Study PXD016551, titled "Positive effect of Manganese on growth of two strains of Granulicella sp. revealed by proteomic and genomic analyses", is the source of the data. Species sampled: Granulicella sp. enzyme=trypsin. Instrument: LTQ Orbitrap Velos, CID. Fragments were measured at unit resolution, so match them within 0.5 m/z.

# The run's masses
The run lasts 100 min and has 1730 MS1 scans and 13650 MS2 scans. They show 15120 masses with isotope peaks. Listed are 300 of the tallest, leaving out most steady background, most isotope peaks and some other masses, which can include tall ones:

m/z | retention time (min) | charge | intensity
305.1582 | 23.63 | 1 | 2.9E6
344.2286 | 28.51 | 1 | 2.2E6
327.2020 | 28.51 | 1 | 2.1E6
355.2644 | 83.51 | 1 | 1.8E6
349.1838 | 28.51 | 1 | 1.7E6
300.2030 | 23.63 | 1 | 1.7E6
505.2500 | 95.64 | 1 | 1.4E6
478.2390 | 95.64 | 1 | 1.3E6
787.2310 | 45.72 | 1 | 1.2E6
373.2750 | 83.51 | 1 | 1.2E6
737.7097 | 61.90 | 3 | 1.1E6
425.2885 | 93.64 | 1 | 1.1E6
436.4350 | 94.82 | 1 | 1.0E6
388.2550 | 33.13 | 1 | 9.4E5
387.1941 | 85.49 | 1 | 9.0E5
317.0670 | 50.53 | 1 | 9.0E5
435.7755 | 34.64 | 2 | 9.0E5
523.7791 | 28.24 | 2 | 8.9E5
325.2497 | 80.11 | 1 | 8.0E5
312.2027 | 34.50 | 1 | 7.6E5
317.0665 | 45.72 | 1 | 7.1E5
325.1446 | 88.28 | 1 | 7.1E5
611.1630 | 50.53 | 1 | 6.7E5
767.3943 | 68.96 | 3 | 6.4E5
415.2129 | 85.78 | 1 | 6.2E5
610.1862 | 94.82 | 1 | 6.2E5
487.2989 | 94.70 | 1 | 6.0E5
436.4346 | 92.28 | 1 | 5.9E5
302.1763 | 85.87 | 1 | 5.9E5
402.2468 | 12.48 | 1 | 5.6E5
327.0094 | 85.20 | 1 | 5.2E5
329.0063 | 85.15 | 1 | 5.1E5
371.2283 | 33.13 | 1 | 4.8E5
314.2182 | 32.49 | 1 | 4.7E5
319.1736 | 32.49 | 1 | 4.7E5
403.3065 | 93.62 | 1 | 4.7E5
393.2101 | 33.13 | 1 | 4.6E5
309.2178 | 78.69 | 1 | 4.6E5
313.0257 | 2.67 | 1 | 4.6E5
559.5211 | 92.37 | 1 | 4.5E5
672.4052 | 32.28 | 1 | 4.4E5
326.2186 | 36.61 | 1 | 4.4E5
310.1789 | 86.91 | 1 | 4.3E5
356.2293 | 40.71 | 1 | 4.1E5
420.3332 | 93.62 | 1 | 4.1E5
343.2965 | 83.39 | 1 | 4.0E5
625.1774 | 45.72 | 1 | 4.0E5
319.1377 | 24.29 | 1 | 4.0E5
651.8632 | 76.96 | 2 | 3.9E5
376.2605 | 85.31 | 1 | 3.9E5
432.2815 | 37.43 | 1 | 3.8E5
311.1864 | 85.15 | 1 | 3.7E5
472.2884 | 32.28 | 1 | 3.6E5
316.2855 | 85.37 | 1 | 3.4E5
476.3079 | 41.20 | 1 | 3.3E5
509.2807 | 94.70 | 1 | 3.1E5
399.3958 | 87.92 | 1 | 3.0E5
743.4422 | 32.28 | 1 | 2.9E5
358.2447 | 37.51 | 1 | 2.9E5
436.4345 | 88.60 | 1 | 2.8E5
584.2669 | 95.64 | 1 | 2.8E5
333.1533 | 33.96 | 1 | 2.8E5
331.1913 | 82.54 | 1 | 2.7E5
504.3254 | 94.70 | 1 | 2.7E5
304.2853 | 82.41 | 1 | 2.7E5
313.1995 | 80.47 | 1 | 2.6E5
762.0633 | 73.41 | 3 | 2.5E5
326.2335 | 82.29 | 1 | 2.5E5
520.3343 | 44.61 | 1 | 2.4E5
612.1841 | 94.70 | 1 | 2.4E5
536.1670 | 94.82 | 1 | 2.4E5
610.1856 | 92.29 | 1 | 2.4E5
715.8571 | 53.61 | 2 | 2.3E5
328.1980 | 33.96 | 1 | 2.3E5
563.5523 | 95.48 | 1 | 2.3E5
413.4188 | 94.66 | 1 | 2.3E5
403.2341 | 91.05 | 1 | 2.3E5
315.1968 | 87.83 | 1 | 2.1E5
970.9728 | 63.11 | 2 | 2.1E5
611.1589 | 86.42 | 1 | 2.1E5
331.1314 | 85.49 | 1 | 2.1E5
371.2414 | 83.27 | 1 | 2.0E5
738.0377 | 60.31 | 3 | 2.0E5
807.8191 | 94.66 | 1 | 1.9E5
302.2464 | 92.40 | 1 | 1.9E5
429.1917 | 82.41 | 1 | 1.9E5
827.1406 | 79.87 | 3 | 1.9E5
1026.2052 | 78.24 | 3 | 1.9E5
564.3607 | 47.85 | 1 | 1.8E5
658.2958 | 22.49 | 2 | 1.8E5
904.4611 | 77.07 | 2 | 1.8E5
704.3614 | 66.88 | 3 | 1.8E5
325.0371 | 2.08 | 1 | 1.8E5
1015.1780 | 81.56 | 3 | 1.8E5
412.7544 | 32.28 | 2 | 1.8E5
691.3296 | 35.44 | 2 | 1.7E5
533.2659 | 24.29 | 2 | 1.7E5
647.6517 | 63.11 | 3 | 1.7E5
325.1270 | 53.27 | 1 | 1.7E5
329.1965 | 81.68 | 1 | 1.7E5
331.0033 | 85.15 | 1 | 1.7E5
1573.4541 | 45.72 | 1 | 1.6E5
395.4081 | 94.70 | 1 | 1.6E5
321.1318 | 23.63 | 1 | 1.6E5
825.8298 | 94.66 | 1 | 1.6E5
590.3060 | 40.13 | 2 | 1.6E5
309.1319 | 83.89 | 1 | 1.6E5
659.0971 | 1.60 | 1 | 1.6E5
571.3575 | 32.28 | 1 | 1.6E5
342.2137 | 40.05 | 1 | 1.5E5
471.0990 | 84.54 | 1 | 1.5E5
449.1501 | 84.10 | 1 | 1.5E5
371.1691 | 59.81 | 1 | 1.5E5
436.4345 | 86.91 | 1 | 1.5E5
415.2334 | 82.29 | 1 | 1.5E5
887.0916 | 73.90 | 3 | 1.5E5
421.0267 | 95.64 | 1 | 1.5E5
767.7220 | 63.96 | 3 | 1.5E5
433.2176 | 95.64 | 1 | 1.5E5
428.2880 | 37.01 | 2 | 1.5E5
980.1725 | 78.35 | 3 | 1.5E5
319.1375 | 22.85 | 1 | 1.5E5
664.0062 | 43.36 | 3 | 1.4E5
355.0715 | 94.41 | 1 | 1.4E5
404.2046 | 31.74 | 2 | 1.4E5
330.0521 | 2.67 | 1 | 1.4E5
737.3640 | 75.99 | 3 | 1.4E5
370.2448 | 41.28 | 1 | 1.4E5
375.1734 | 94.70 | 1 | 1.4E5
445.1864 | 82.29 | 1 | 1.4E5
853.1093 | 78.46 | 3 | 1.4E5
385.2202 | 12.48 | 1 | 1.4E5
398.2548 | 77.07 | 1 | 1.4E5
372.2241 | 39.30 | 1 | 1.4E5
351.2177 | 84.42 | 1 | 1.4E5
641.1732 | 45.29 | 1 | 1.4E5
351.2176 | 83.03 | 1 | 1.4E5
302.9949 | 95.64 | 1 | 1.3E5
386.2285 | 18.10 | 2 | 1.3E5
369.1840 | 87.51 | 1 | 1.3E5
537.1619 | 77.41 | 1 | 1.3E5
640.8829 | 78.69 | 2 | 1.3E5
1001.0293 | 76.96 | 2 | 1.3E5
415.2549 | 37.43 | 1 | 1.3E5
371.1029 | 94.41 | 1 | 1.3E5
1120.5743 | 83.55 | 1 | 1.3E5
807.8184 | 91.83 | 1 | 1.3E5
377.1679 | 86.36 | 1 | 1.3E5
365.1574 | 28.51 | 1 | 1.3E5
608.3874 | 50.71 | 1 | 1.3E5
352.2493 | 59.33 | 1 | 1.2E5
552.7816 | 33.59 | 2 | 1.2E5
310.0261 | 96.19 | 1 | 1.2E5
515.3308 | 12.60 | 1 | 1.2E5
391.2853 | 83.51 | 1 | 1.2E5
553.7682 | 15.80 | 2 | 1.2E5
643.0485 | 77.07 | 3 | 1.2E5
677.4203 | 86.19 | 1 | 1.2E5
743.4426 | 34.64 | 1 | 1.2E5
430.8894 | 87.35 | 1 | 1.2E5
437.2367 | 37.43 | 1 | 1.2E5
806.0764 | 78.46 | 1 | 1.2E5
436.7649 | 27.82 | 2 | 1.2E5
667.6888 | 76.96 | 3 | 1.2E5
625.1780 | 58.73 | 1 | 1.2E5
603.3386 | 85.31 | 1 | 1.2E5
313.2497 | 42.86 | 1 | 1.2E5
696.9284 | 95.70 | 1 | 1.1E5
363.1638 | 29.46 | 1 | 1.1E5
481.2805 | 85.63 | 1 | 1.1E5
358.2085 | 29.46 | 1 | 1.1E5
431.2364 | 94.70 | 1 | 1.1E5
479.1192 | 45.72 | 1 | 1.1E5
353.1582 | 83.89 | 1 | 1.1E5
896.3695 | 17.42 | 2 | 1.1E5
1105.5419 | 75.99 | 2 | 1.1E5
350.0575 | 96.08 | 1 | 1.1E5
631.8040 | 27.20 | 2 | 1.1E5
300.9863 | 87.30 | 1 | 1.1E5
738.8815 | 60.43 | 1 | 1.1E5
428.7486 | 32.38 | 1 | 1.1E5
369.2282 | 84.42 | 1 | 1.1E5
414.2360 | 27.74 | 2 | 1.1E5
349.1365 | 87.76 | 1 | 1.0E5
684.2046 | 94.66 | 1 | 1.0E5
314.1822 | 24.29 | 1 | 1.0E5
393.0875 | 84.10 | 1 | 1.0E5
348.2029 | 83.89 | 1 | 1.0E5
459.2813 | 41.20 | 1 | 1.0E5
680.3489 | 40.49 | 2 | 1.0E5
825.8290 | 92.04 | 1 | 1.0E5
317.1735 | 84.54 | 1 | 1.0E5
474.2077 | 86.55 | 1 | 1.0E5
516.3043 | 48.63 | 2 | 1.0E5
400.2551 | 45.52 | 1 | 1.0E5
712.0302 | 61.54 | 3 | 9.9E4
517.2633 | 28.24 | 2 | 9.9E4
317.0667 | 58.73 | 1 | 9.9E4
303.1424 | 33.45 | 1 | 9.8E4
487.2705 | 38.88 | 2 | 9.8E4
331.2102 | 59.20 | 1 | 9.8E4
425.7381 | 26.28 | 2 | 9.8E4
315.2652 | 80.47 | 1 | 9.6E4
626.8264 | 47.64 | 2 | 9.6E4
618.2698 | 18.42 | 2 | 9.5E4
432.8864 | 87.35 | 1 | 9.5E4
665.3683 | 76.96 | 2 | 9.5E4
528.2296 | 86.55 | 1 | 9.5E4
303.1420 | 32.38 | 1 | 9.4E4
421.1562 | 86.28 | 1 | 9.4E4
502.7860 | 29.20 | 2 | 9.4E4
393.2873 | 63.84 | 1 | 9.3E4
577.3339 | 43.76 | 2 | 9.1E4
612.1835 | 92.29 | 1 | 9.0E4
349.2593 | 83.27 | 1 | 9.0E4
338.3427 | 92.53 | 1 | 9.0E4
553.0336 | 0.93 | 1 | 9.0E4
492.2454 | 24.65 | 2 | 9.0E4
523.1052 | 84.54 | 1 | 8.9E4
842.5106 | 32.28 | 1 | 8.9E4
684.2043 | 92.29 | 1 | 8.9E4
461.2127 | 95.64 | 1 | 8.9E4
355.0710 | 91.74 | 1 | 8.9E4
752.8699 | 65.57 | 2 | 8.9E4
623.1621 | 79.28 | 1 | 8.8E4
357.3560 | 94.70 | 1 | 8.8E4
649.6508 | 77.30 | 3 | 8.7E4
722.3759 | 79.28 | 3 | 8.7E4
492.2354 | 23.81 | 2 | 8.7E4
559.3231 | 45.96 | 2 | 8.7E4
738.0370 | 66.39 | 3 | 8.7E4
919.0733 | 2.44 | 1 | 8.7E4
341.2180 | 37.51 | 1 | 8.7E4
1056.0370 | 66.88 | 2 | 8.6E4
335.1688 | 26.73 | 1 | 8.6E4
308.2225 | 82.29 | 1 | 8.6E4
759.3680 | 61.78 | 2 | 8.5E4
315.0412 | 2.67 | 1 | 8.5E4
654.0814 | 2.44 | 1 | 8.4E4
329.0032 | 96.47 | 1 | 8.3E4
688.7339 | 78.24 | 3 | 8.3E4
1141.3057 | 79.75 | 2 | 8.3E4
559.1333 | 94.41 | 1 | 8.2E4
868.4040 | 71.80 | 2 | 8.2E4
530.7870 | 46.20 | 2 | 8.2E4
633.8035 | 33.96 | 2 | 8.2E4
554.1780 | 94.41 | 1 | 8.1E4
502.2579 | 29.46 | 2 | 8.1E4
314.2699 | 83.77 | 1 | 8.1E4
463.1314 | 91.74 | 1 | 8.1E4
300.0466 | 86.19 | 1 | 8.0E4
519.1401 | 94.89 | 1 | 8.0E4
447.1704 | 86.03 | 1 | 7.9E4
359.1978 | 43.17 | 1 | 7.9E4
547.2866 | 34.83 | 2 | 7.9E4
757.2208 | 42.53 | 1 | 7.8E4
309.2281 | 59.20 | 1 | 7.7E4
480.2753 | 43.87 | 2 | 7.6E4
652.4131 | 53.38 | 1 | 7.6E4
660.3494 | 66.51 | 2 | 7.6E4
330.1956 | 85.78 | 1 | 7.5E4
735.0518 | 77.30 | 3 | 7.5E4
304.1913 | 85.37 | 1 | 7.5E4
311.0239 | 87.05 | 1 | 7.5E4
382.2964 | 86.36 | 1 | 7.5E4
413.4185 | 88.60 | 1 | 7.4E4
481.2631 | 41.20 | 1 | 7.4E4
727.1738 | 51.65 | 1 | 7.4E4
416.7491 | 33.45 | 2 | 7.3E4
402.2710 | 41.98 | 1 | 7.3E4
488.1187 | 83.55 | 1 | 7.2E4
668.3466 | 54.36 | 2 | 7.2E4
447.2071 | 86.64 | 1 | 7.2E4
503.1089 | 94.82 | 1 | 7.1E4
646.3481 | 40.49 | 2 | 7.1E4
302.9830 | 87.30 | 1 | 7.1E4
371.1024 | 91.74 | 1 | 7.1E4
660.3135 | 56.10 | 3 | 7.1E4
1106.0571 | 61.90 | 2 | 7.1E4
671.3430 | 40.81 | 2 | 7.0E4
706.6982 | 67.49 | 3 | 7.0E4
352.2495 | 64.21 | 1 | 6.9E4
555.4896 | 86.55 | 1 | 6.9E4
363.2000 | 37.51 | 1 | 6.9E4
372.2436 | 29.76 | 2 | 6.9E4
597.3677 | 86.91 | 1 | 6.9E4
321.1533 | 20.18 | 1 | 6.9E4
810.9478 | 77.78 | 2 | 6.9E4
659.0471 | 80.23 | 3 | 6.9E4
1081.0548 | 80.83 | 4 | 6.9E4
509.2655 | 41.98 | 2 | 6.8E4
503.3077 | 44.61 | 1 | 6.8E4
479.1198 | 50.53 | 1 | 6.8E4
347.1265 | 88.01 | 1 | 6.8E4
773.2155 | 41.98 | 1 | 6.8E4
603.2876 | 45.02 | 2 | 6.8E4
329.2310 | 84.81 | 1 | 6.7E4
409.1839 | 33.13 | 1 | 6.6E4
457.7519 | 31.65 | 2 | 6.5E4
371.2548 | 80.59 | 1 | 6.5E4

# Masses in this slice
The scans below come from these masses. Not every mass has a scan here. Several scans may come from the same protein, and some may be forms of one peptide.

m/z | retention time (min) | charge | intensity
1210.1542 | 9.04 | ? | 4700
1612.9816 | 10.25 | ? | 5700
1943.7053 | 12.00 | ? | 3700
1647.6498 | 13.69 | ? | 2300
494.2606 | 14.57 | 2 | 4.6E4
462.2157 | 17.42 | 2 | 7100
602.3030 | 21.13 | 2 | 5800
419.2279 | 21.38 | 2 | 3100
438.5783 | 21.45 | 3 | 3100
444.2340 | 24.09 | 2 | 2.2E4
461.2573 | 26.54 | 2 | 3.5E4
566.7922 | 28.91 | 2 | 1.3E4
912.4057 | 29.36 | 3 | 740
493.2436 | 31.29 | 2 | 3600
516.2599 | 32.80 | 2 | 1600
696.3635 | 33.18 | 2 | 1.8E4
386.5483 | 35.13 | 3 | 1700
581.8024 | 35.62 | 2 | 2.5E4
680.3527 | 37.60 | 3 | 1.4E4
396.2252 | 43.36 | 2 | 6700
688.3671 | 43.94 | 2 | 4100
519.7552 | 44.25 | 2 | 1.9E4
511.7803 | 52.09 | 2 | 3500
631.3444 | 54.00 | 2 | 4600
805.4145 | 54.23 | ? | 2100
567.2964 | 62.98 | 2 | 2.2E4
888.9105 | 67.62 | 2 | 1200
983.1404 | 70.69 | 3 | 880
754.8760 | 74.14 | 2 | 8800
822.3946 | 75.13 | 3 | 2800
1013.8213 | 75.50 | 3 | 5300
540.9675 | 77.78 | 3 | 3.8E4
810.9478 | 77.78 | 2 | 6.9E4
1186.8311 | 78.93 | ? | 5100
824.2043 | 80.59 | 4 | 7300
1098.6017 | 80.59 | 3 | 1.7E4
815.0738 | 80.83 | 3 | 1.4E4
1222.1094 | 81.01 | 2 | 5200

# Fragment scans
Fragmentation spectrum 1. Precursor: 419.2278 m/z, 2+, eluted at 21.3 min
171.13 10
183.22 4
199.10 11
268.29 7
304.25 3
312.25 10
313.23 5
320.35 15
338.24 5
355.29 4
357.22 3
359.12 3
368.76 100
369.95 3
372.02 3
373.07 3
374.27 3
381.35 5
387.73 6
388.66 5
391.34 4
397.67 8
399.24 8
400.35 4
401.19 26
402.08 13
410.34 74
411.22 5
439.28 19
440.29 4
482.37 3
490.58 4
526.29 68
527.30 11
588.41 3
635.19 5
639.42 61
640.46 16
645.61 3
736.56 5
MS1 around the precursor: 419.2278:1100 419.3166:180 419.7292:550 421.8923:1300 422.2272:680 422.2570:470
Fragment assignments:
368.76 → y6++
410.34 → parent-H2O++
526.29 → y4
639.42 → y5
439.28 → y3
640.46 → y5 isotope
320.35 → y5++
527.30 → y4 isotope
199.10 → b2
171.13 → a2
312.25 → b3
399.24 → b4
338.24 → y2
381.35 → b4-H2O
736.56 → y6
440.29 → y3 isotope
482.37 → b5-H2O
What it could be:
1. TPISTYR, probability 99%

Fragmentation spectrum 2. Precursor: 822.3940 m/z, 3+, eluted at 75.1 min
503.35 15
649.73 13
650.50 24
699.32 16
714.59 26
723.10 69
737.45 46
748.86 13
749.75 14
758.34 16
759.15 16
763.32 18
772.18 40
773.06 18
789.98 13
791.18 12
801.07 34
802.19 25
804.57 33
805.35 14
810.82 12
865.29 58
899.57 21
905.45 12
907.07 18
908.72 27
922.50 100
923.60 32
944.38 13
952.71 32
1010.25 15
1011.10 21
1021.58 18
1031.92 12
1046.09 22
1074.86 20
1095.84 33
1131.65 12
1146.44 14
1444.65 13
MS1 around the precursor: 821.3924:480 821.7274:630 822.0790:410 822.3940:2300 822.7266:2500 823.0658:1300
Fragment assignments:
922.50 → y8
723.10 → b13++
865.29 → b16++ or y7
737.45 → y6
772.18 → b14++
801.07 → b15++
1095.84 → b20++
923.60 → y8 isotope
952.71 → y17++
908.72 → b17++
650.50 → y5
1046.09 → b19++
899.57 → b17-H2O++
1074.86 → y19++
763.32 → b14-H2O++
1021.58 → y9
1010.25 → y18++
503.35 → y4
1146.44 → b21++
1444.65 → b13
905.45 → y8-NH3
What it could be:
1. FGLEDGSEHTLEEVGQSFQVTR, probability 99%

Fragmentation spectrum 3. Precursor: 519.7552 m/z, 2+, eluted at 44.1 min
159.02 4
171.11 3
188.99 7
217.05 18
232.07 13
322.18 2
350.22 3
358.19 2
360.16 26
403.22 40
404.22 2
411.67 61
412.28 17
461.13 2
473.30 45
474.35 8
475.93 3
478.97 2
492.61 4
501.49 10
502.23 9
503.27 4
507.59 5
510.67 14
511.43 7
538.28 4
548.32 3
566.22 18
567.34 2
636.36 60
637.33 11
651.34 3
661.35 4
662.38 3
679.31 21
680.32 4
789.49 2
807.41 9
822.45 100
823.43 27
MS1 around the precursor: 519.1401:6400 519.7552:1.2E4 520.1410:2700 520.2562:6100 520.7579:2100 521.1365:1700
Fragment assignments:
822.45 → y6
411.67 → y6++
636.36 → y5
473.30 → y4
403.22 → b3
823.43 → y6 isotope
360.16 → y3
679.31 → b5
566.22 → b4
217.05 → b2
510.67 → parent-H2O++
232.07 → y2
637.33 → y5 isotope
807.41 → b6
474.35 → y4 isotope
661.35 → b5-H2O
159.02 → immonium W
680.32 → b5 isotope
538.28 → a4
651.34 → a5
548.32 → b4-H2O
404.22 → b3 isotope
789.49 → b6-H2O
567.34 → b4 isotope
What it could be:
1. SEWYLQGR, probability 99%

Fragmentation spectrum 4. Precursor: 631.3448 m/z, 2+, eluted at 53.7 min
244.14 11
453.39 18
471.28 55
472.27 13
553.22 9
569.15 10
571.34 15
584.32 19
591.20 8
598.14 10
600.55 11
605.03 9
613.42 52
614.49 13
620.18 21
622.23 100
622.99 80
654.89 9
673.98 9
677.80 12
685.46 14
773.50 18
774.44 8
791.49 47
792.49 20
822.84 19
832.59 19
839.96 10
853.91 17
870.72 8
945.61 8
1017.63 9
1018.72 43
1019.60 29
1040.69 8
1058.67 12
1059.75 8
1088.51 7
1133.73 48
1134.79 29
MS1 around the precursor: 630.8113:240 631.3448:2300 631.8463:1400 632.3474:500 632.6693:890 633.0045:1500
Fragment assignments:
622.23 → parent-H2O++
471.28 → y5
1133.73 → y11
791.49 → b7
1018.72 → y10
1134.79 → y11 isotope
1019.60 → y10 isotope
792.49 → b7 isotope
584.32 → y6
832.59 → y8
453.39 → y5-H2O
773.50 → b7-H2O
685.46 → y7
472.27 → y5 isotope
1058.67 → b10
244.14 → b2
1059.75 → b10 isotope
1040.69 → b10-H2O
945.61 → b9
870.72 → b8-H2O
What it could be:
1. KN[+0.9840]GEFTIPGIGK, probability 65%
2. KN[+0.9840]GEFTIPGLGK, probability 30%
The sequence fits with Ile and with Leu.

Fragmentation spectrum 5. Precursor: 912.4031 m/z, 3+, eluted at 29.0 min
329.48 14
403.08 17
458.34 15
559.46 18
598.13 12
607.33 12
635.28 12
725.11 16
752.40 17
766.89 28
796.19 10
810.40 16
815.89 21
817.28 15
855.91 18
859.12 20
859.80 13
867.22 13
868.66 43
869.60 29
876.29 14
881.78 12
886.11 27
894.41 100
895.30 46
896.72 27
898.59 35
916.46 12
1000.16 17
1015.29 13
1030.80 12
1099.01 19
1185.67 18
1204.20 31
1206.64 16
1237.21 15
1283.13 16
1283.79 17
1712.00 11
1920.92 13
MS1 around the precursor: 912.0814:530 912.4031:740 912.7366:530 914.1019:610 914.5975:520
Fragment assignments: no assignments
What it could be: no reliable match

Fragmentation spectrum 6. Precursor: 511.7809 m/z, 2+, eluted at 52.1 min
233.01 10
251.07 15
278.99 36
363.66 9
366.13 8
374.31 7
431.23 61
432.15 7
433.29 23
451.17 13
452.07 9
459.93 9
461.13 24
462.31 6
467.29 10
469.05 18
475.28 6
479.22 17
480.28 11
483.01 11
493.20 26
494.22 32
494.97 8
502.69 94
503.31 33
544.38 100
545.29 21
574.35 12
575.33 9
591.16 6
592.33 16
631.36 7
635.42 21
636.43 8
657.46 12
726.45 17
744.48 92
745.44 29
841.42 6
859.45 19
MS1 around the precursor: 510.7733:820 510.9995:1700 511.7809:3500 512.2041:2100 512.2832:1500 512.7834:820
Fragment assignments:
544.38 → y5
502.69 → parent-H2O++
744.48 → y7
431.23 → y4
278.99 → b2
745.44 → y7 isotope
461.13 → b4-H2O
545.29 → y5 isotope
859.45 → y8
479.22 → b4
726.45 → y7-H2O
592.33 → b5
251.07 → a2
657.46 → y6
574.35 → b5-H2O
366.13 → b3
631.36 → b6-H2O
432.15 → y4 isotope
374.31 → y3
841.42 → y8-H2O
462.31 → b4-H2O isotope
What it could be:
1. YDSILGNLK, probability 99%

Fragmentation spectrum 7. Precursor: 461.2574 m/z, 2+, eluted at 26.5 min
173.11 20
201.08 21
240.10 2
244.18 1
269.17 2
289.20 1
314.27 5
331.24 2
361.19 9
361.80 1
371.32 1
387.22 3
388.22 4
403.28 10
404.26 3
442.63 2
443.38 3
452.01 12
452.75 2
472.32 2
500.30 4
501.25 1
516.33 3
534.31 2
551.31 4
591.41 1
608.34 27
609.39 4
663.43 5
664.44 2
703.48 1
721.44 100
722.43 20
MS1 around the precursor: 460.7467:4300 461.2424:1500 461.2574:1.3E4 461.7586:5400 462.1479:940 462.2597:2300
Fragment assignments:
721.44 → y7
608.34 → y6
201.08 → b2
173.11 → a2
722.43 → y7 isotope
452.01 → parent-H2O++
361.19 → y7++
314.27 → b3
551.31 → y5
388.22 → y4
609.39 → y6 isotope
516.33 → b5-H2O
331.24 → y3
244.18 → y2
What it could be:
1. TVIGYGSPK, probability 99%

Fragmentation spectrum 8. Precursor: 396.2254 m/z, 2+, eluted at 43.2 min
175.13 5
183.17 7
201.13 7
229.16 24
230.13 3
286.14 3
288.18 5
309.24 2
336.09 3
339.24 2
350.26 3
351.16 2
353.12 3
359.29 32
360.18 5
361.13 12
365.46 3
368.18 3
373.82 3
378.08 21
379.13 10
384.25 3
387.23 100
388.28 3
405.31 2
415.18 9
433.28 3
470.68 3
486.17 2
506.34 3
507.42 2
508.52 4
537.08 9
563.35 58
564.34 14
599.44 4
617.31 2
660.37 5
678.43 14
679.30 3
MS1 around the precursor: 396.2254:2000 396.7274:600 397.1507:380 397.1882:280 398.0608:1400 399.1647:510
Fragment assignments:
387.23 → parent-H2O++
563.35 → y5
359.29 → y3
229.16 → b2
564.34 → y5 isotope
678.43 → y6
415.18 → b4-H2O
201.13 → a2
175.13 → y1
288.18 → y2
360.18 → y3 isotope
660.37 → y6-H2O
599.44 → b6-H2O
286.14 → b3
679.30 → y6 isotope
506.34 → y4
433.28 → b4
617.31 → b6
486.17 → b5-H2O
What it could be:
1. LDGFAIR, probability 99%

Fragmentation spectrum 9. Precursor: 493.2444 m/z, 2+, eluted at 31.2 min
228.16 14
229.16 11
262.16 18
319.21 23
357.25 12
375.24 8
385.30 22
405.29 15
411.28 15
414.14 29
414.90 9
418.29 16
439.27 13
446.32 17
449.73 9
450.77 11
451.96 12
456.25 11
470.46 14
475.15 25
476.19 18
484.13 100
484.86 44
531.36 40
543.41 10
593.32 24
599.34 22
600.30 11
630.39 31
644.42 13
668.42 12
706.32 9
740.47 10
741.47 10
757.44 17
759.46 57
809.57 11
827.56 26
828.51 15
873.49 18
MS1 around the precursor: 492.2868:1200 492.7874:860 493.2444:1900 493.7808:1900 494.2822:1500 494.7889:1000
Fragment assignments:
484.13 → parent-H2O++
827.56 → y7
593.32 → y5
262.16 → y2
446.32 → y4
828.51 → y7 isotope
228.16 → b3-H2O
357.25 → y3-H2O
740.47 → y6
449.73 → y8++
706.32 → b7-H2O
What it could be:
1. SASFM[+15.9949]ALSR, probability 99%

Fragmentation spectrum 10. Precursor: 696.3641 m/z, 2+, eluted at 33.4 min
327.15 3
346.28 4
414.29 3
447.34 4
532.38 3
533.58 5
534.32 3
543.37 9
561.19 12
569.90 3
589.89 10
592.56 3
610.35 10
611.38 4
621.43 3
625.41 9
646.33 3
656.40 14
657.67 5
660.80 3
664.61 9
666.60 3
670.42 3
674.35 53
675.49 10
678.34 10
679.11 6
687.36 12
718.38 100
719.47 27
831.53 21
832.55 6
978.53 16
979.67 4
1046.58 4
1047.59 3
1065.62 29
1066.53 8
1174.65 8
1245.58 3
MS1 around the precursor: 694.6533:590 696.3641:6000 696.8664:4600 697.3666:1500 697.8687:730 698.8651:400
Fragment assignments:
718.38 → y8
674.35 → b7
1065.62 → y11
719.47 → y8 isotope
831.53 → y9
978.53 → y10
656.40 → b7-H2O
561.19 → b6
687.36 → parent-H2O++
589.89 → y12++
675.49 → b7 isotope
543.37 → b6-H2O
625.41 → y13++
1066.53 → y11 isotope
1174.65 → b13
832.55 → y9 isotope
979.67 → y10 isotope
447.34 → y5
1046.58 → b11
346.28 → y4
414.29 → b5
327.15 → b4
660.80 → y14++
1245.58 → b14
646.33 → a7
534.32 → y6
621.43 → y7
What it could be:
1. AAALSM[+15.9949]IPSSTGAAK, probability 99%

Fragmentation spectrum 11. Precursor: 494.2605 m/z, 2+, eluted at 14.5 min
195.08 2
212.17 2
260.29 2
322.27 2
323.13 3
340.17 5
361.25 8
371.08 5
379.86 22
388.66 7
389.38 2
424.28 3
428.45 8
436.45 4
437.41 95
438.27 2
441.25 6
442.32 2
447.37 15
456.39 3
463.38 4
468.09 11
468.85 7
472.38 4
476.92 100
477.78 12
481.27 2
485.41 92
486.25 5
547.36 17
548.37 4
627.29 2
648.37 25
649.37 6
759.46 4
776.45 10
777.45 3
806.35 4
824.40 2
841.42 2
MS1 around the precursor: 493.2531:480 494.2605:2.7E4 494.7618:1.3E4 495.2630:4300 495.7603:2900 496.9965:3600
Fragment assignments:
437.41 → y8++
485.41 → parent-H2O++
648.37 → y6
379.86 → y7-H2O++
547.36 → y5
776.45 → y7
428.45 → y8-H2O++
361.25 → y3
649.37 → y6 isotope
441.25 → b4
340.17 → b3
759.46 → y7-NH3
472.38 → y4-H2O
548.37 → y5 isotope
424.28 → b4-NH3
323.13 → b3-NH3
777.45 → y7 isotope
824.40 → b8-NH3
322.27 → b3-H2O
195.08 → b2-NH3
212.17 → b2
481.27 → b5-NH3
627.29 → b6
841.42 → b8
260.29 → y2
442.32 → b4 isotope
What it could be:
1. NPQTGETIK, probability 99%

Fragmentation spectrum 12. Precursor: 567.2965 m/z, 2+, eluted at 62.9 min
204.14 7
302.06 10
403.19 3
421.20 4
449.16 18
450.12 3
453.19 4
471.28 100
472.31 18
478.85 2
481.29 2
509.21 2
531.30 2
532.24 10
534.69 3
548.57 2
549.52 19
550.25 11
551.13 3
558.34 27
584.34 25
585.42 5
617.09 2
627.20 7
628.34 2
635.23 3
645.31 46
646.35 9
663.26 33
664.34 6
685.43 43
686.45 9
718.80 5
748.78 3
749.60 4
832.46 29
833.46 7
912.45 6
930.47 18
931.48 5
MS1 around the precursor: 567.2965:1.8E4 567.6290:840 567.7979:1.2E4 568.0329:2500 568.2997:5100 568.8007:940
Fragment assignments:
471.28 → y5
645.31 → b6-H2O
685.43 → y7
663.26 → b6
832.46 → y8
558.34 → parent-H2O++
584.34 → y6
472.31 → y5 isotope
930.47 → b9
449.16 → b4
550.25 → b5
302.06 → b3
532.24 → b5-H2O
686.45 → y7 isotope
646.35 → b6-H2O isotope
833.46 → y8 isotope
204.14 → y2
664.34 → b6 isotope
912.45 → b9-H2O
931.48 → b9 isotope
585.42 → y6 isotope
421.20 → a4
450.12 → b4 isotope
551.13 → b5 isotope
481.29 → y9++
What it could be:
1. N[+0.9840]GEFTIPGIGK, probability 65%
2. N[+0.9840]GEFTIPGLGK, probability 30%
The sequence fits with Ile and with Leu.

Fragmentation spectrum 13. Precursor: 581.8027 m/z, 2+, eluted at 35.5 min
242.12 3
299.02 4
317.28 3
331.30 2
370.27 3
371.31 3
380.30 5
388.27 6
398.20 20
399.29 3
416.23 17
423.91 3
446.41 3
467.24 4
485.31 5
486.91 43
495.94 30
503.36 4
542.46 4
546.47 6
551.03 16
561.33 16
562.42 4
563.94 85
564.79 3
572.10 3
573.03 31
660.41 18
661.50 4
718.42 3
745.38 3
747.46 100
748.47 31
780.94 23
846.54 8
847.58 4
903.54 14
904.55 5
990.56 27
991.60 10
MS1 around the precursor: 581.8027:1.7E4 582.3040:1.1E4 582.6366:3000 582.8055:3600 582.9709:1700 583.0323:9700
Fragment assignments:
747.46 → y7
486.91 → y10-H2O++
573.03 → parent-H2O++
748.47 → y7 isotope
495.94 → y10++
990.56 → y10
398.20 → b5-H2O
660.41 → y6
416.23 → b5
561.33 → y5
903.54 → y9
991.60 → y10 isotope
846.54 → y8
388.27 → a5
546.47 → y11++
904.55 → y9 isotope
485.31 → b6-H2O
661.50 → y6 isotope
562.42 → y5 isotope
847.58 → y8 isotope
503.36 → b6
317.28 → b4
423.91 → y8++
446.41 → y4
399.29 → b5-H2O isotope
242.12 → b3-H2O
331.30 → y3
What it could be:
1. ATSGVSVDDLAK, probability 99%

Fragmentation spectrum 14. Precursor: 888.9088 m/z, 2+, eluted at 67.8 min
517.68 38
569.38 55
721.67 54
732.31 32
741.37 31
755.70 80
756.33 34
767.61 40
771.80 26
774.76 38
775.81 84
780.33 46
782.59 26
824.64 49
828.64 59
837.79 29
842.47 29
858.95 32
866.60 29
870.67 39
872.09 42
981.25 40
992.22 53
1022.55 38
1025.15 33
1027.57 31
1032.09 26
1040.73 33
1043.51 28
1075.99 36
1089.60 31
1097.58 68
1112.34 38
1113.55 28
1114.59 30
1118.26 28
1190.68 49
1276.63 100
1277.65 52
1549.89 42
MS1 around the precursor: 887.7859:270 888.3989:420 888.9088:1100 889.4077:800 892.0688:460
Fragment assignments:
1276.63 → y10
775.81 → y12++
755.70 → y6
569.38 → y5
1277.65 → y10 isotope
1549.89 → y12
866.60 → y7-H2O
What it could be:
1. IISWYDNEWGYSSR isolated at M+1, probability 65%
2. IISWYDN[+0.9840]EWGYSSR, probability 5%
Either deamidation, or the instrument picked a heavier isotope.

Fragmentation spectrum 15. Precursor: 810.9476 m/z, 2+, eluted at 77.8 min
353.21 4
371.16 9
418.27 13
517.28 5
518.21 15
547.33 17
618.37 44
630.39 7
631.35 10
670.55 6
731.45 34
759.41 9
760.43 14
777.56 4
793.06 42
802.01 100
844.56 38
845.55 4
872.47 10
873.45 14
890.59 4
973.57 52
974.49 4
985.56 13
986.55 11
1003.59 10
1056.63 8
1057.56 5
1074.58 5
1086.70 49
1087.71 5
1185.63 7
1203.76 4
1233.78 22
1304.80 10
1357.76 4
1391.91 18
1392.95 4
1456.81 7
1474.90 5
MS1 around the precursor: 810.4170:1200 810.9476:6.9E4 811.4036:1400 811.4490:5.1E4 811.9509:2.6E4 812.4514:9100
Fragment assignments: no assignments
What it could be: not identified

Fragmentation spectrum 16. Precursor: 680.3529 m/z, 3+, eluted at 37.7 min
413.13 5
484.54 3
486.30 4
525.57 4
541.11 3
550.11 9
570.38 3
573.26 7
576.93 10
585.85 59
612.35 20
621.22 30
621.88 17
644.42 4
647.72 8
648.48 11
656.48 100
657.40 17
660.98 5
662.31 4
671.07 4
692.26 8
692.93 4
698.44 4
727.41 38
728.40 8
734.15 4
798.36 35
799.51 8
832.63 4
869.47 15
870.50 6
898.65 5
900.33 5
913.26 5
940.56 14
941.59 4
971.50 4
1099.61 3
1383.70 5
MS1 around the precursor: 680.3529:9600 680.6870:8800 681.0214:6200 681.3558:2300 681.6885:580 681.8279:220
Fragment assignments:
656.48 → b11++ or y5
727.41 → y6
798.36 → b14-H2O++
692.26 → b12++
728.40 → y6 isotope
971.50 → b8
What it could be:
1. AFSLYFELINLAETNHR isolated at M+1, probability 45%

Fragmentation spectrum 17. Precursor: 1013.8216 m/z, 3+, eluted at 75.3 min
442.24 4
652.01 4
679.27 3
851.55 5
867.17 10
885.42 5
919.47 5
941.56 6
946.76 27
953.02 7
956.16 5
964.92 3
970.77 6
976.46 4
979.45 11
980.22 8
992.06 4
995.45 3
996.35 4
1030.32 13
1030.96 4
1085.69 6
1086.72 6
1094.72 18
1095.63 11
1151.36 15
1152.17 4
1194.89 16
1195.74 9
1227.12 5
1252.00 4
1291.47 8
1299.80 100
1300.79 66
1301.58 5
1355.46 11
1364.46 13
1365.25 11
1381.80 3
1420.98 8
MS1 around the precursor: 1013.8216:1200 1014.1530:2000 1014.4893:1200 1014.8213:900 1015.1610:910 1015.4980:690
Fragment assignments:
1299.80 → y23++
1094.72 → y19++
1194.89 → y21++
1151.36 → y20++
1030.32 → y18++ or b19-NH3++
1364.46 → y24++
1355.46 → y24-H2O++ or y24-NH3++
979.45 → y17++
867.17 → y23+++
851.55 → y7
976.46 → y26+++
442.24 → b4
679.27 → y5
What it could be:
1. IAQEPISLETPIGEEEDSHLGDFIEDR, probability 90%

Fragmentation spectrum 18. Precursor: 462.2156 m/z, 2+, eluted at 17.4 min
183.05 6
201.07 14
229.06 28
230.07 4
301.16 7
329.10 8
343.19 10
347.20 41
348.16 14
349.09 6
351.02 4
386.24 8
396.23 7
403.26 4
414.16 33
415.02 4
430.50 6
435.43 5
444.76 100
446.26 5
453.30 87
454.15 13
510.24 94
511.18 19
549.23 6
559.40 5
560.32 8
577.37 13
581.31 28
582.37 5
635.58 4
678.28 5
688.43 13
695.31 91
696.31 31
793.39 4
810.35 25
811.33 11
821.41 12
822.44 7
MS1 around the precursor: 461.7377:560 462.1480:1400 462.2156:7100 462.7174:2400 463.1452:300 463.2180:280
Fragment assignments:
510.24 → y4
695.31 → y6
453.30 → parent-H2O++
347.20 → y3
414.16 → b4
696.31 → y6 isotope
581.31 → y5
229.06 → b2
810.35 → y7
511.18 → y4 isotope
201.07 → a2
577.37 → b5
811.33 → y7 isotope
343.19 → b3
386.24 → a4
329.10 → y3-H2O
560.32 → b5-NH3
396.23 → b4-H2O
559.40 → b5-H2O
582.37 → y5 isotope
678.28 → y6-NH3
415.02 → b4 isotope
793.39 → y7-NH3
What it could be:
1. IDNAYGDR, probability 99%

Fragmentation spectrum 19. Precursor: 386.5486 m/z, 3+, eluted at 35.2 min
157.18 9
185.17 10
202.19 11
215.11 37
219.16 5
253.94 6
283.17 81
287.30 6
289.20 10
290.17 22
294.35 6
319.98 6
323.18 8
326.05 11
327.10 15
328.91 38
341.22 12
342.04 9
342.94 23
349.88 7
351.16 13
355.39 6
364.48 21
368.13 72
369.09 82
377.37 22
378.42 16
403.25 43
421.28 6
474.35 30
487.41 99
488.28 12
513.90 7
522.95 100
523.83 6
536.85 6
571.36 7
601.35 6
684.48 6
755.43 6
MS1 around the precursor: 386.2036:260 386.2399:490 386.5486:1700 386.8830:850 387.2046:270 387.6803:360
Fragment assignments:
522.95 → y9++
487.41 → y8++
403.25 → y3
474.35 → y4
342.94 → b6++ or y6-H2O++
290.17 → y2
202.19 → y3++
185.17 → b2
157.18 → a2 or y1-H2O
513.90 → y9-H2O++
571.36 → b5
684.48 → b6
294.35 → y5++
755.43 → b7
What it could be:
1. LADRDLALDR, probability 99%

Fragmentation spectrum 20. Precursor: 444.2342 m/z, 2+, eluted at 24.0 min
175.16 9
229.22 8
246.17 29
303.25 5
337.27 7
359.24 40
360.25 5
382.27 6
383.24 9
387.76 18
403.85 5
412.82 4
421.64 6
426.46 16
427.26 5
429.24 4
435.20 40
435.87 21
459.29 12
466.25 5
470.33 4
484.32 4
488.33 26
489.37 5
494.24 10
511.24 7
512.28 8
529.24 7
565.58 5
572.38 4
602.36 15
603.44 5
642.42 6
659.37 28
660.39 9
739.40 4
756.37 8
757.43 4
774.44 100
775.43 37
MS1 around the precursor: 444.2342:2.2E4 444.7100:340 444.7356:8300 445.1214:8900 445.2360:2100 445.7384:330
Fragment assignments:
774.44 → y7
435.20 → parent-H2O++
359.24 → y3
775.43 → y7 isotope
246.17 → y2
659.37 → y6
488.33 → y4
387.76 → y7++
602.36 → y5
175.16 → y1
660.39 → y6 isotope
383.24 → b4-NH3
512.28 → b5-NH3
756.37 → y7-H2O
529.24 → b5
511.24 → b5-H2O
382.27 → b4-H2O
603.44 → y5 isotope
489.37 → y4 isotope
360.25 → y3 isotope
470.33 → y4-H2O
What it could be:
1. LN[+0.9840]GNEIAR, probability 99%

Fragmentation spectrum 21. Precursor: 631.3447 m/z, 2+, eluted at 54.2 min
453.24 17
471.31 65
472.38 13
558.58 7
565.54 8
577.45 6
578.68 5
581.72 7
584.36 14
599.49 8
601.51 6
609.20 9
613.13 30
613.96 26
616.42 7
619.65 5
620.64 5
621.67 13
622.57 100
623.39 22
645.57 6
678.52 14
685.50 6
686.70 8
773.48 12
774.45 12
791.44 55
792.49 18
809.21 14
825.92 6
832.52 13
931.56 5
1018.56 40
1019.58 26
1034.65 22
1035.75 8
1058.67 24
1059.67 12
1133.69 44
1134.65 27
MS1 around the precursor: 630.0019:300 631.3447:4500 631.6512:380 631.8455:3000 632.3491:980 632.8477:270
Fragment assignments:
622.57 → parent-H2O++
471.31 → y5
791.44 → b7
1133.69 → y11
1018.56 → y10
1134.65 → y11 isotope
1019.58 → y10 isotope
1058.67 → b10
792.49 → b7 isotope
453.24 → y5-H2O
584.36 → y6
832.52 → y8
472.38 → y5 isotope
773.48 → b7-H2O
1059.67 → b10 isotope
685.50 → y7
577.45 → b5
What it could be:
1. KN[+0.9840]GEFTIPGIGK, probability 65%
2. KN[+0.9840]GEFTIPGLGK, probability 30%
The sequence fits with Ile and with Leu.

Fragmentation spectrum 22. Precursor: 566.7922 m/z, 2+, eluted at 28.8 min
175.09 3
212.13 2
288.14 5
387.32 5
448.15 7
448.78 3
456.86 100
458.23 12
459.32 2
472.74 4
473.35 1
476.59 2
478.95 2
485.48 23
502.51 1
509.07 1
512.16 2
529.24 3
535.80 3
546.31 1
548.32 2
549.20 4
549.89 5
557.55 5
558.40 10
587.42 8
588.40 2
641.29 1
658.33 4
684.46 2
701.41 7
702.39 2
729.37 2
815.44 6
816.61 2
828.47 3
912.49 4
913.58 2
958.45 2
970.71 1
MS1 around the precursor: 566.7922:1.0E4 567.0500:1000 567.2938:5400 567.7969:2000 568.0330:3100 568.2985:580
Fragment assignments:
456.86 → y8++
485.48 → y9++
458.23 → y4
587.42 → y5
701.41 → y6
815.44 → y7
288.14 → y2
387.32 → y3
912.49 → y8
658.33 → b6-NH3
529.24 → b5-NH3
175.09 → y1
828.47 → b8-NH3
702.39 → y6 isotope
958.45 → b9
459.32 → y4 isotope
913.58 → y8 isotope
588.40 → y5 isotope
816.61 → y7 isotope
What it could be:
1. YGPNNEAVIR, probability 99%

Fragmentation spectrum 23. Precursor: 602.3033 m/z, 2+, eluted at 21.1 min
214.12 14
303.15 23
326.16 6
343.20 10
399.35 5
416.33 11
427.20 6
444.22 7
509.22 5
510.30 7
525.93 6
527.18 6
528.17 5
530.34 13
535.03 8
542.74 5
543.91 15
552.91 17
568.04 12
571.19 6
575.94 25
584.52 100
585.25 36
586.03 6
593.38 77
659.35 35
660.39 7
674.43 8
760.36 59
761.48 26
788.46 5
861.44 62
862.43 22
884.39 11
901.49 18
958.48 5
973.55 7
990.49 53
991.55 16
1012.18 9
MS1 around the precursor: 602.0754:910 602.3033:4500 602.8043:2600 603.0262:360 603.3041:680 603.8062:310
Fragment assignments:
593.38 → parent-H2O++
861.44 → y8
760.36 → y7
990.49 → y9
659.35 → y6
761.48 → y7 isotope
303.15 → y3
862.43 → y8 isotope
901.49 → b8
552.91 → y10++
991.55 → y9 isotope
543.91 → y10-H2O++
214.12 → b2
530.34 → y5
416.33 → y4
884.39 → b8-NH3
343.20 → b3
674.43 → b6
660.39 → y6 isotope
973.55 → y9-NH3
444.22 → b4
427.20 → b4-NH3
527.18 → b5-H2O
326.16 → b3-NH3
399.35 → y4-NH3
788.46 → b7
958.48 → b9
What it could be:
1. VNETTENIGAR, probability 99%

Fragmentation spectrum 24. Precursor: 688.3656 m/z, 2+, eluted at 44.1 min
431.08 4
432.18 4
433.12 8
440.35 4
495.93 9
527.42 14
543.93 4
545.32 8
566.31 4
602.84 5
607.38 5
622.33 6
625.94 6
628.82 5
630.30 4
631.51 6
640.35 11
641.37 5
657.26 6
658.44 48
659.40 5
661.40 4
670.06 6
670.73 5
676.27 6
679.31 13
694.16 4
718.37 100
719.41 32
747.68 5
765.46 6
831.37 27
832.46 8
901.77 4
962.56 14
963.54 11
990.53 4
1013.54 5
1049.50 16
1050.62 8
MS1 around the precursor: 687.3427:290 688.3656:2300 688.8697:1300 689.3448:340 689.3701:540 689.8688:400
Against scan 10, the neutral mass is about 16.00 Da lighter. Recurring here: that scan's y8 and y9. Moved by the same mass: that scan's b6 to 545.32, b7 to 658.44, y10 to 962.56, y11 to 1049.50.
Fragment assignments:
718.37 → y8
658.44 → b7
719.41 → y8 isotope
831.37 → y9
1049.50 → y11
962.56 → y10
527.42 → b6-H2O
679.31 → parent-H2O++
963.54 → y10 isotope
640.35 → b7-H2O
545.32 → b6
1050.62 → y11 isotope
832.46 → y9 isotope
641.37 → b7-H2O isotope
659.40 → b7 isotope
What it could be:
1. AAALSMIPSSTGAAK, probability 90%

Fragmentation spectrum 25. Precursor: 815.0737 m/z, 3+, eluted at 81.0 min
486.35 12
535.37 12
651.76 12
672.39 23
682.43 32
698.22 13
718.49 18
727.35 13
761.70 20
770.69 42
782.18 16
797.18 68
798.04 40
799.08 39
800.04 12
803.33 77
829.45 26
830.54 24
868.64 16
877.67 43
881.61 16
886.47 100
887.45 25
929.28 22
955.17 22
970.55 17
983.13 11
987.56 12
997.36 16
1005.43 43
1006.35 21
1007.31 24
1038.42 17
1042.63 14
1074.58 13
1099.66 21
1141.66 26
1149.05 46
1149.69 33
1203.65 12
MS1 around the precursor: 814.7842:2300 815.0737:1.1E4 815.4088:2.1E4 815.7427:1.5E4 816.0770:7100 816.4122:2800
Fragment assignments:
886.47 → y8
1149.05 → b22++
1005.43 → b19++
770.69 → b15-H2O++
682.43 → y6
1141.66 → b11
829.45 → y7
887.45 → y8 isotope
672.39 → b6
955.17 → b18++
970.55 → y19-H2O++ or y9-NH3
881.61 → b17++
1042.63 → b10
1074.58 → y10
1203.65 → y11
651.76 → y12++
486.35 → b4
987.56 → y9
535.37 → y5
What it could be:
1. LDWASVGAEIVVESTGFFTDATK, probability 99%

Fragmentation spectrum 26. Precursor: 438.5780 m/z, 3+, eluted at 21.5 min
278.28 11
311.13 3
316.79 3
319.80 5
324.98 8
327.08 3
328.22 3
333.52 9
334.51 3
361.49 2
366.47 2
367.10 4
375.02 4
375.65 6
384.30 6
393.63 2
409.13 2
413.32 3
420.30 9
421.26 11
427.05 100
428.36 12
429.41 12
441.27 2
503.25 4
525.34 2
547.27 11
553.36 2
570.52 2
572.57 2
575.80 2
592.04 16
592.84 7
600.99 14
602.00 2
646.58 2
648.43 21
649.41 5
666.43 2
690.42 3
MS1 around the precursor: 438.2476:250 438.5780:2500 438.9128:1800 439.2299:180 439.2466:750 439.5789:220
Compared with scan 11, this peptide measures about 326.21 Da heavier. Shared peaks include that scan's y5 and y6. Shifted by that mass, divided by the ion's charge: that scan's y8++ to 600.99 (y11++ here).
Fragment assignments:
648.43 → y6
592.04 → y11-H2O++
600.99 → y11++
428.36 → y8-H2O++
547.27 → y5
333.52 → b6++
384.30 → b7++
649.41 → y6 isotope
327.08 → b3
572.57 → y10++
What it could be:
1. LGRNPQTGETIK, probability 90%

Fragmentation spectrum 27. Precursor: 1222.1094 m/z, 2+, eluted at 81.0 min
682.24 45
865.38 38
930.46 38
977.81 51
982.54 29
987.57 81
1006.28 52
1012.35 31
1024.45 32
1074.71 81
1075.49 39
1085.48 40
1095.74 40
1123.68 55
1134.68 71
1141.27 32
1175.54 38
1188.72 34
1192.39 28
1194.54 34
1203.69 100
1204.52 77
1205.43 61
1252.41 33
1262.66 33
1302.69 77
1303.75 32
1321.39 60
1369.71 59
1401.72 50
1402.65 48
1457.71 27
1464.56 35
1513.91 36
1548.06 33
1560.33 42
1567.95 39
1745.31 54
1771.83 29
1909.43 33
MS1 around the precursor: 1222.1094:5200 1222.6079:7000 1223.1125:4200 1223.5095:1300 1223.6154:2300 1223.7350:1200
Same neutral mass as scan 25, in a different charge state and at about the same time. The peaks in common include scan 25's y9, y10 and y11.
Fragment assignments:
1203.69 → y11
1074.71 → y10
987.57 → y9
1302.69 → y12
1204.52 → y11 isotope
1369.71 → b13
1123.68 → b11-H2O
1401.72 → y13
1402.65 → y13 isotope
1303.75 → y12 isotope
1771.83 → y17
What it could be:
1. LDWASVGAEIVVESTGFFTDATK, probability 90%

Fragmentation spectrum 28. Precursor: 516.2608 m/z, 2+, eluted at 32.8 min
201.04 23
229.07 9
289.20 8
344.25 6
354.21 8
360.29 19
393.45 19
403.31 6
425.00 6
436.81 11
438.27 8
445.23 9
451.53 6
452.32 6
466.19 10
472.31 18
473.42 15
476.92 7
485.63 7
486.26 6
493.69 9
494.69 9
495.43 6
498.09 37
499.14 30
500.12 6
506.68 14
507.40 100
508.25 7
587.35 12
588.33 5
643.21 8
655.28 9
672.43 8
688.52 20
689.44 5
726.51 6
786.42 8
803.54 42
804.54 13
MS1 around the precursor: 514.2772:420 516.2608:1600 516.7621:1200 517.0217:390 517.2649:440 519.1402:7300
Fragment assignments:
507.40 → parent-H2O++
803.54 → y7
201.04 → a2
688.52 → y6
360.29 → y3
393.45 → y7-H2O++
804.54 → y7 isotope
587.35 → y5
229.07 → b2
445.23 → b4
655.28 → b6-NH3
289.20 → y2
672.43 → b6
786.42 → y7-NH3
344.25 → b3
726.51 → b7-NH3
588.33 → y5 isotope
689.44 → y6 isotope
What it could be:
1. DLDTNLANR, probability 99%

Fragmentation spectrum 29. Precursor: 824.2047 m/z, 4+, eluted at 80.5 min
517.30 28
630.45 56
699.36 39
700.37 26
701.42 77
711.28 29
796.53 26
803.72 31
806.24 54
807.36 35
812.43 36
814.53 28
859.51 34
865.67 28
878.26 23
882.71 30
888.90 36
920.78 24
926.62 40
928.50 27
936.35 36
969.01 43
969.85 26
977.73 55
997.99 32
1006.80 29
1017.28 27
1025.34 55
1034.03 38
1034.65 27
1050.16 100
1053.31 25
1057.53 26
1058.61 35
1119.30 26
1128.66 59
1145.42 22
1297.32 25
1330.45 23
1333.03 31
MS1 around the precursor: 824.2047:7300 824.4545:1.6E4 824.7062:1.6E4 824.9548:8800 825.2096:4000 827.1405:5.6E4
Fragment assignments:
701.42 → y6
1128.66 → y10
630.45 → y5
977.73 → b17++
699.36 → b12++ or b6-H2O
1034.03 → b18++
1058.61 → b9
997.99 → y18++
1333.03 → b24++
517.30 → y4
814.53 → y7
928.50 → y8
1057.53 → y9
1119.30 → b20++
796.53 → y7-H2O
1297.32 → b23++
878.26 → b15++
What it could be:
1. EVFIDILEVNKPELDAQLVAENIALQLEK, probability 99%

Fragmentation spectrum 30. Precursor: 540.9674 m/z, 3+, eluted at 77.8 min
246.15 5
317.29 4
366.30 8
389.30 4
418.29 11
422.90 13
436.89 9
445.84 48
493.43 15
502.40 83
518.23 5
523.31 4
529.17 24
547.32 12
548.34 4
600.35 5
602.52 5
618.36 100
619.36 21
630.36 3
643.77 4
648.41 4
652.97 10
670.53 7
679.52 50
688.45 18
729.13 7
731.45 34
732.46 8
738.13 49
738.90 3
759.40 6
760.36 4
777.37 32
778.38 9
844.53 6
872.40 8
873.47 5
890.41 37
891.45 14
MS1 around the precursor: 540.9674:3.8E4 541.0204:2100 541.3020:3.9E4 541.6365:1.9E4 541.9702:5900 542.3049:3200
Fragment assignments: no assignments
What it could be: unknown

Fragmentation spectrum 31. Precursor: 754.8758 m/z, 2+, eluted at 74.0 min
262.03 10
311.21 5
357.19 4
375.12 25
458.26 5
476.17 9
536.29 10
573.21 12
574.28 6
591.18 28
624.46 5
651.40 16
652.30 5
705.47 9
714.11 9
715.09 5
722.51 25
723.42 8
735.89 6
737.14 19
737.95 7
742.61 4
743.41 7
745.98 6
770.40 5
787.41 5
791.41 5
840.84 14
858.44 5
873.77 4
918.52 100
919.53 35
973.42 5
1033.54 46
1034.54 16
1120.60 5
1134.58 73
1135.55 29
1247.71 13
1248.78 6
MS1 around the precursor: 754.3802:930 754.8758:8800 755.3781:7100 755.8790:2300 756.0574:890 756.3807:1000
Fragment assignments:
918.52 → y8
1134.58 → y10
1033.54 → y9
919.53 → y8 isotope
1135.55 → y10 isotope
591.18 → b5
375.12 → b3
722.51 → y6
651.40 → y5
1034.54 → y9 isotope
1247.71 → y11
573.21 → b5-H2O
262.03 → b2
536.29 → y4
476.17 → b4
705.47 → y6-NH3
723.42 → y6 isotope
745.98 → parent-H2O++
1248.78 → y11 isotope
458.26 → b4-H2O
858.44 → b8
624.46 → y11++
973.42 → b9
652.30 → y5 isotope
770.40 → b7-NH3
787.41 → b7
1120.60 → b10
357.19 → b3-H2O
What it could be:
1. M[+15.9949]NLTDPVADFLTR, probability 99%

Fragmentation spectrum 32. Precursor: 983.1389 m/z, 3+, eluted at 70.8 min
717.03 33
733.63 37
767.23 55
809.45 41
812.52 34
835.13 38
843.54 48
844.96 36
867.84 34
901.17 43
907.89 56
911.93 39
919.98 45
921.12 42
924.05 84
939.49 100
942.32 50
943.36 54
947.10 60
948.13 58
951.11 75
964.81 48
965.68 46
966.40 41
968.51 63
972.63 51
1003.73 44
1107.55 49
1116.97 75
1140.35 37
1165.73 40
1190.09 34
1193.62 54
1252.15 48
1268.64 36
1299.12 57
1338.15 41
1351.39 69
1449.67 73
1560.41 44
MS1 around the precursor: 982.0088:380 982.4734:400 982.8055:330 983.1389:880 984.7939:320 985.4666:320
Fragment assignments: no assignments
What it could be: not identified

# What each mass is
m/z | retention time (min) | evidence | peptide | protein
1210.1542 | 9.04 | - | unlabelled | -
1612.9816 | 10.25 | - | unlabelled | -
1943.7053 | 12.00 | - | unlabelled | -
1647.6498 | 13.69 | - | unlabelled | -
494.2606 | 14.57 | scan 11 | NPQTGETIK | Viral histone-like protein (A0A4Q0T8T8)
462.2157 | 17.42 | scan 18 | IDNAYGDR | gcvP
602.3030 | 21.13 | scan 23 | VNETTENIGAR | ATP-dependent HslUV protease ATP-binding subunit HslU (A0A7W7ZCU4)
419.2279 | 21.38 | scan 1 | TPISTYR | gyrA
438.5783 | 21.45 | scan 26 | LGRNPQTGETIK | Viral histone-like protein (A0A4Q0T8T8)
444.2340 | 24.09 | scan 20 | LN[+0.9840]GNEIAR | rpsC
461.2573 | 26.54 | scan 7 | TVIGYGSPK | Transketolase (A0A7W8E550)
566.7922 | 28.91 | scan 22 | YGPNNEAVIR | rpsH
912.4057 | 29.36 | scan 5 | unlabelled | -
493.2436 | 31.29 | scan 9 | SASFM[+15.9949]ALSR | Transketolase (A0A7W8E550)
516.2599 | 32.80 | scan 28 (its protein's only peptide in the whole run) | DLDTNLANR | a variant or close relative of mqnD (rests on one peptide)
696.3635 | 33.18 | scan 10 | AAALSM[+15.9949]IPSSTGAAK | Glyceraldehyde-3-phosphate dehydrogenase (A0A4Q0T1T0)
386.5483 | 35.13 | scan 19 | LADRDLALDR | gcvP
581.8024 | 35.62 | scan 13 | ATSGVSVDDLAK | gcvP
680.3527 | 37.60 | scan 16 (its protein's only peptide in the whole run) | AFSLYFELINLAETNHR isolated at M+1 (only a guess) | ppc, if the peptide is right (rests on one peptide)
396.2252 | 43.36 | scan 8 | LDGFAIR | Glyceraldehyde-3-phosphate dehydrogenase (A0A4Q0T1T0)
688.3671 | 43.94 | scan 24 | AAALSMIPSSTGAAK | Glyceraldehyde-3-phosphate dehydrogenase (A0A4Q0T1T0)
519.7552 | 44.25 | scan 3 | SEWYLQGR | rpsC
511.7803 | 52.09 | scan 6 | YDSILGNLK | Glyceraldehyde-3-phosphate dehydrogenase (A0A4Q0T1T0)
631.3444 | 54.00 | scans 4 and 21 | KN[+0.9840]GEFTIPGIGK (I or L uncertain) | Viral histone-like protein (A0A4Q0T8T8)
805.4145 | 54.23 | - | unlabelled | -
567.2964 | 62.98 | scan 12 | N[+0.9840]GEFTIPGIGK (I or L uncertain) | Viral histone-like protein (A0A4Q0T8T8)
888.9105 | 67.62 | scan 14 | IISWYDNEWGYSSR isolated at M+1 (uncertain) | Glyceraldehyde-3-phosphate dehydrogenase (A0A4Q0T1T0), if the peptide is right
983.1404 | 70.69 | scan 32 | unlabelled | -
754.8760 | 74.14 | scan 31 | M[+15.9949]NLTDPVADFLTR | rpsH
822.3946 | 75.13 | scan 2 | FGLEDGSEHTLEEVGQSFQVTR | sigA
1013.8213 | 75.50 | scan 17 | IAQEPISLETPIGEEEDSHLGDFIEDR | sigA
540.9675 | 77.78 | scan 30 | unlabelled | -
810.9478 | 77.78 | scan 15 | unlabelled | -
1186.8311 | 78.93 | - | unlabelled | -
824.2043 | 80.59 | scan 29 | EVFIDILEVNKPELDAQLVAENIALQLEK | a variant or close relative of rpsC
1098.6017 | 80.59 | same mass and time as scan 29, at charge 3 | EVFIDILEVNKPELDAQLVAENIALQLEK | a variant or close relative of rpsC
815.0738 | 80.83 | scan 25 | LDWASVGAEIVVESTGFFTDATK | Glyceraldehyde-3-phosphate dehydrogenase (A0A4Q0T1T0)
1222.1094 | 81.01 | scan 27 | LDWASVGAEIVVESTGFFTDATK | Glyceraldehyde-3-phosphate dehydrogenase (A0A4Q0T1T0)

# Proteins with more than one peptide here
- Scans 2 and 17: 2 peptides of RNA polymerase sigma factor SigA (sigA, A0A7W7ZEH0, Granulicella aggregans). These scans cover residues 451-477 and 514-535 of its 568 residues.
- Scans 3, 20 and 29: 3 peptides of Small ribosomal subunit protein uS3 (rpsC, A0A7W8E2E5, Granulicella aggregans) or of its close relatives.
- Scans 4, 11, 12, 21 and 26: 4 peptides of Viral histone-like protein (GRAN_1759, A0A4Q0T8T8, Granulicella sibirica). These scans cover residues 42-53 and 63-74 of its 98 residues.
- Scans 6, 8, 10, 24, 25 and 27: 4 peptides of Glyceraldehyde-3-phosphate dehydrogenase (GRAN_2785, A0A4Q0T1T0, Granulicella sibirica). These scans cover residues 47-55, 83-105, 200-214 and 227-233 of its 336 residues. Scan 14 may belong here too.
- Scans 7 and 9: 2 peptides of Transketolase (HDF16_003974, A0A7W8E550, Granulicella aggregans). These scans cover residues 251-259 and 513-521 of its 664 residues.
- Scans 13, 18 and 19: 3 peptides of Glycine dehydrogenase (decarboxylating) (gcvP, A0A7W7Z9L6, Granulicella aggregans). These scans cover residues 532-541, 858-869 and 974-981 of its 999 residues.
- Scans 22 and 31: 2 peptides of Small ribosomal subunit protein uS8 (rpsH, A0A4Q0SXL3, Granulicella sibirica). These scans cover residues 2-14 and 67-76 of its 133 residues.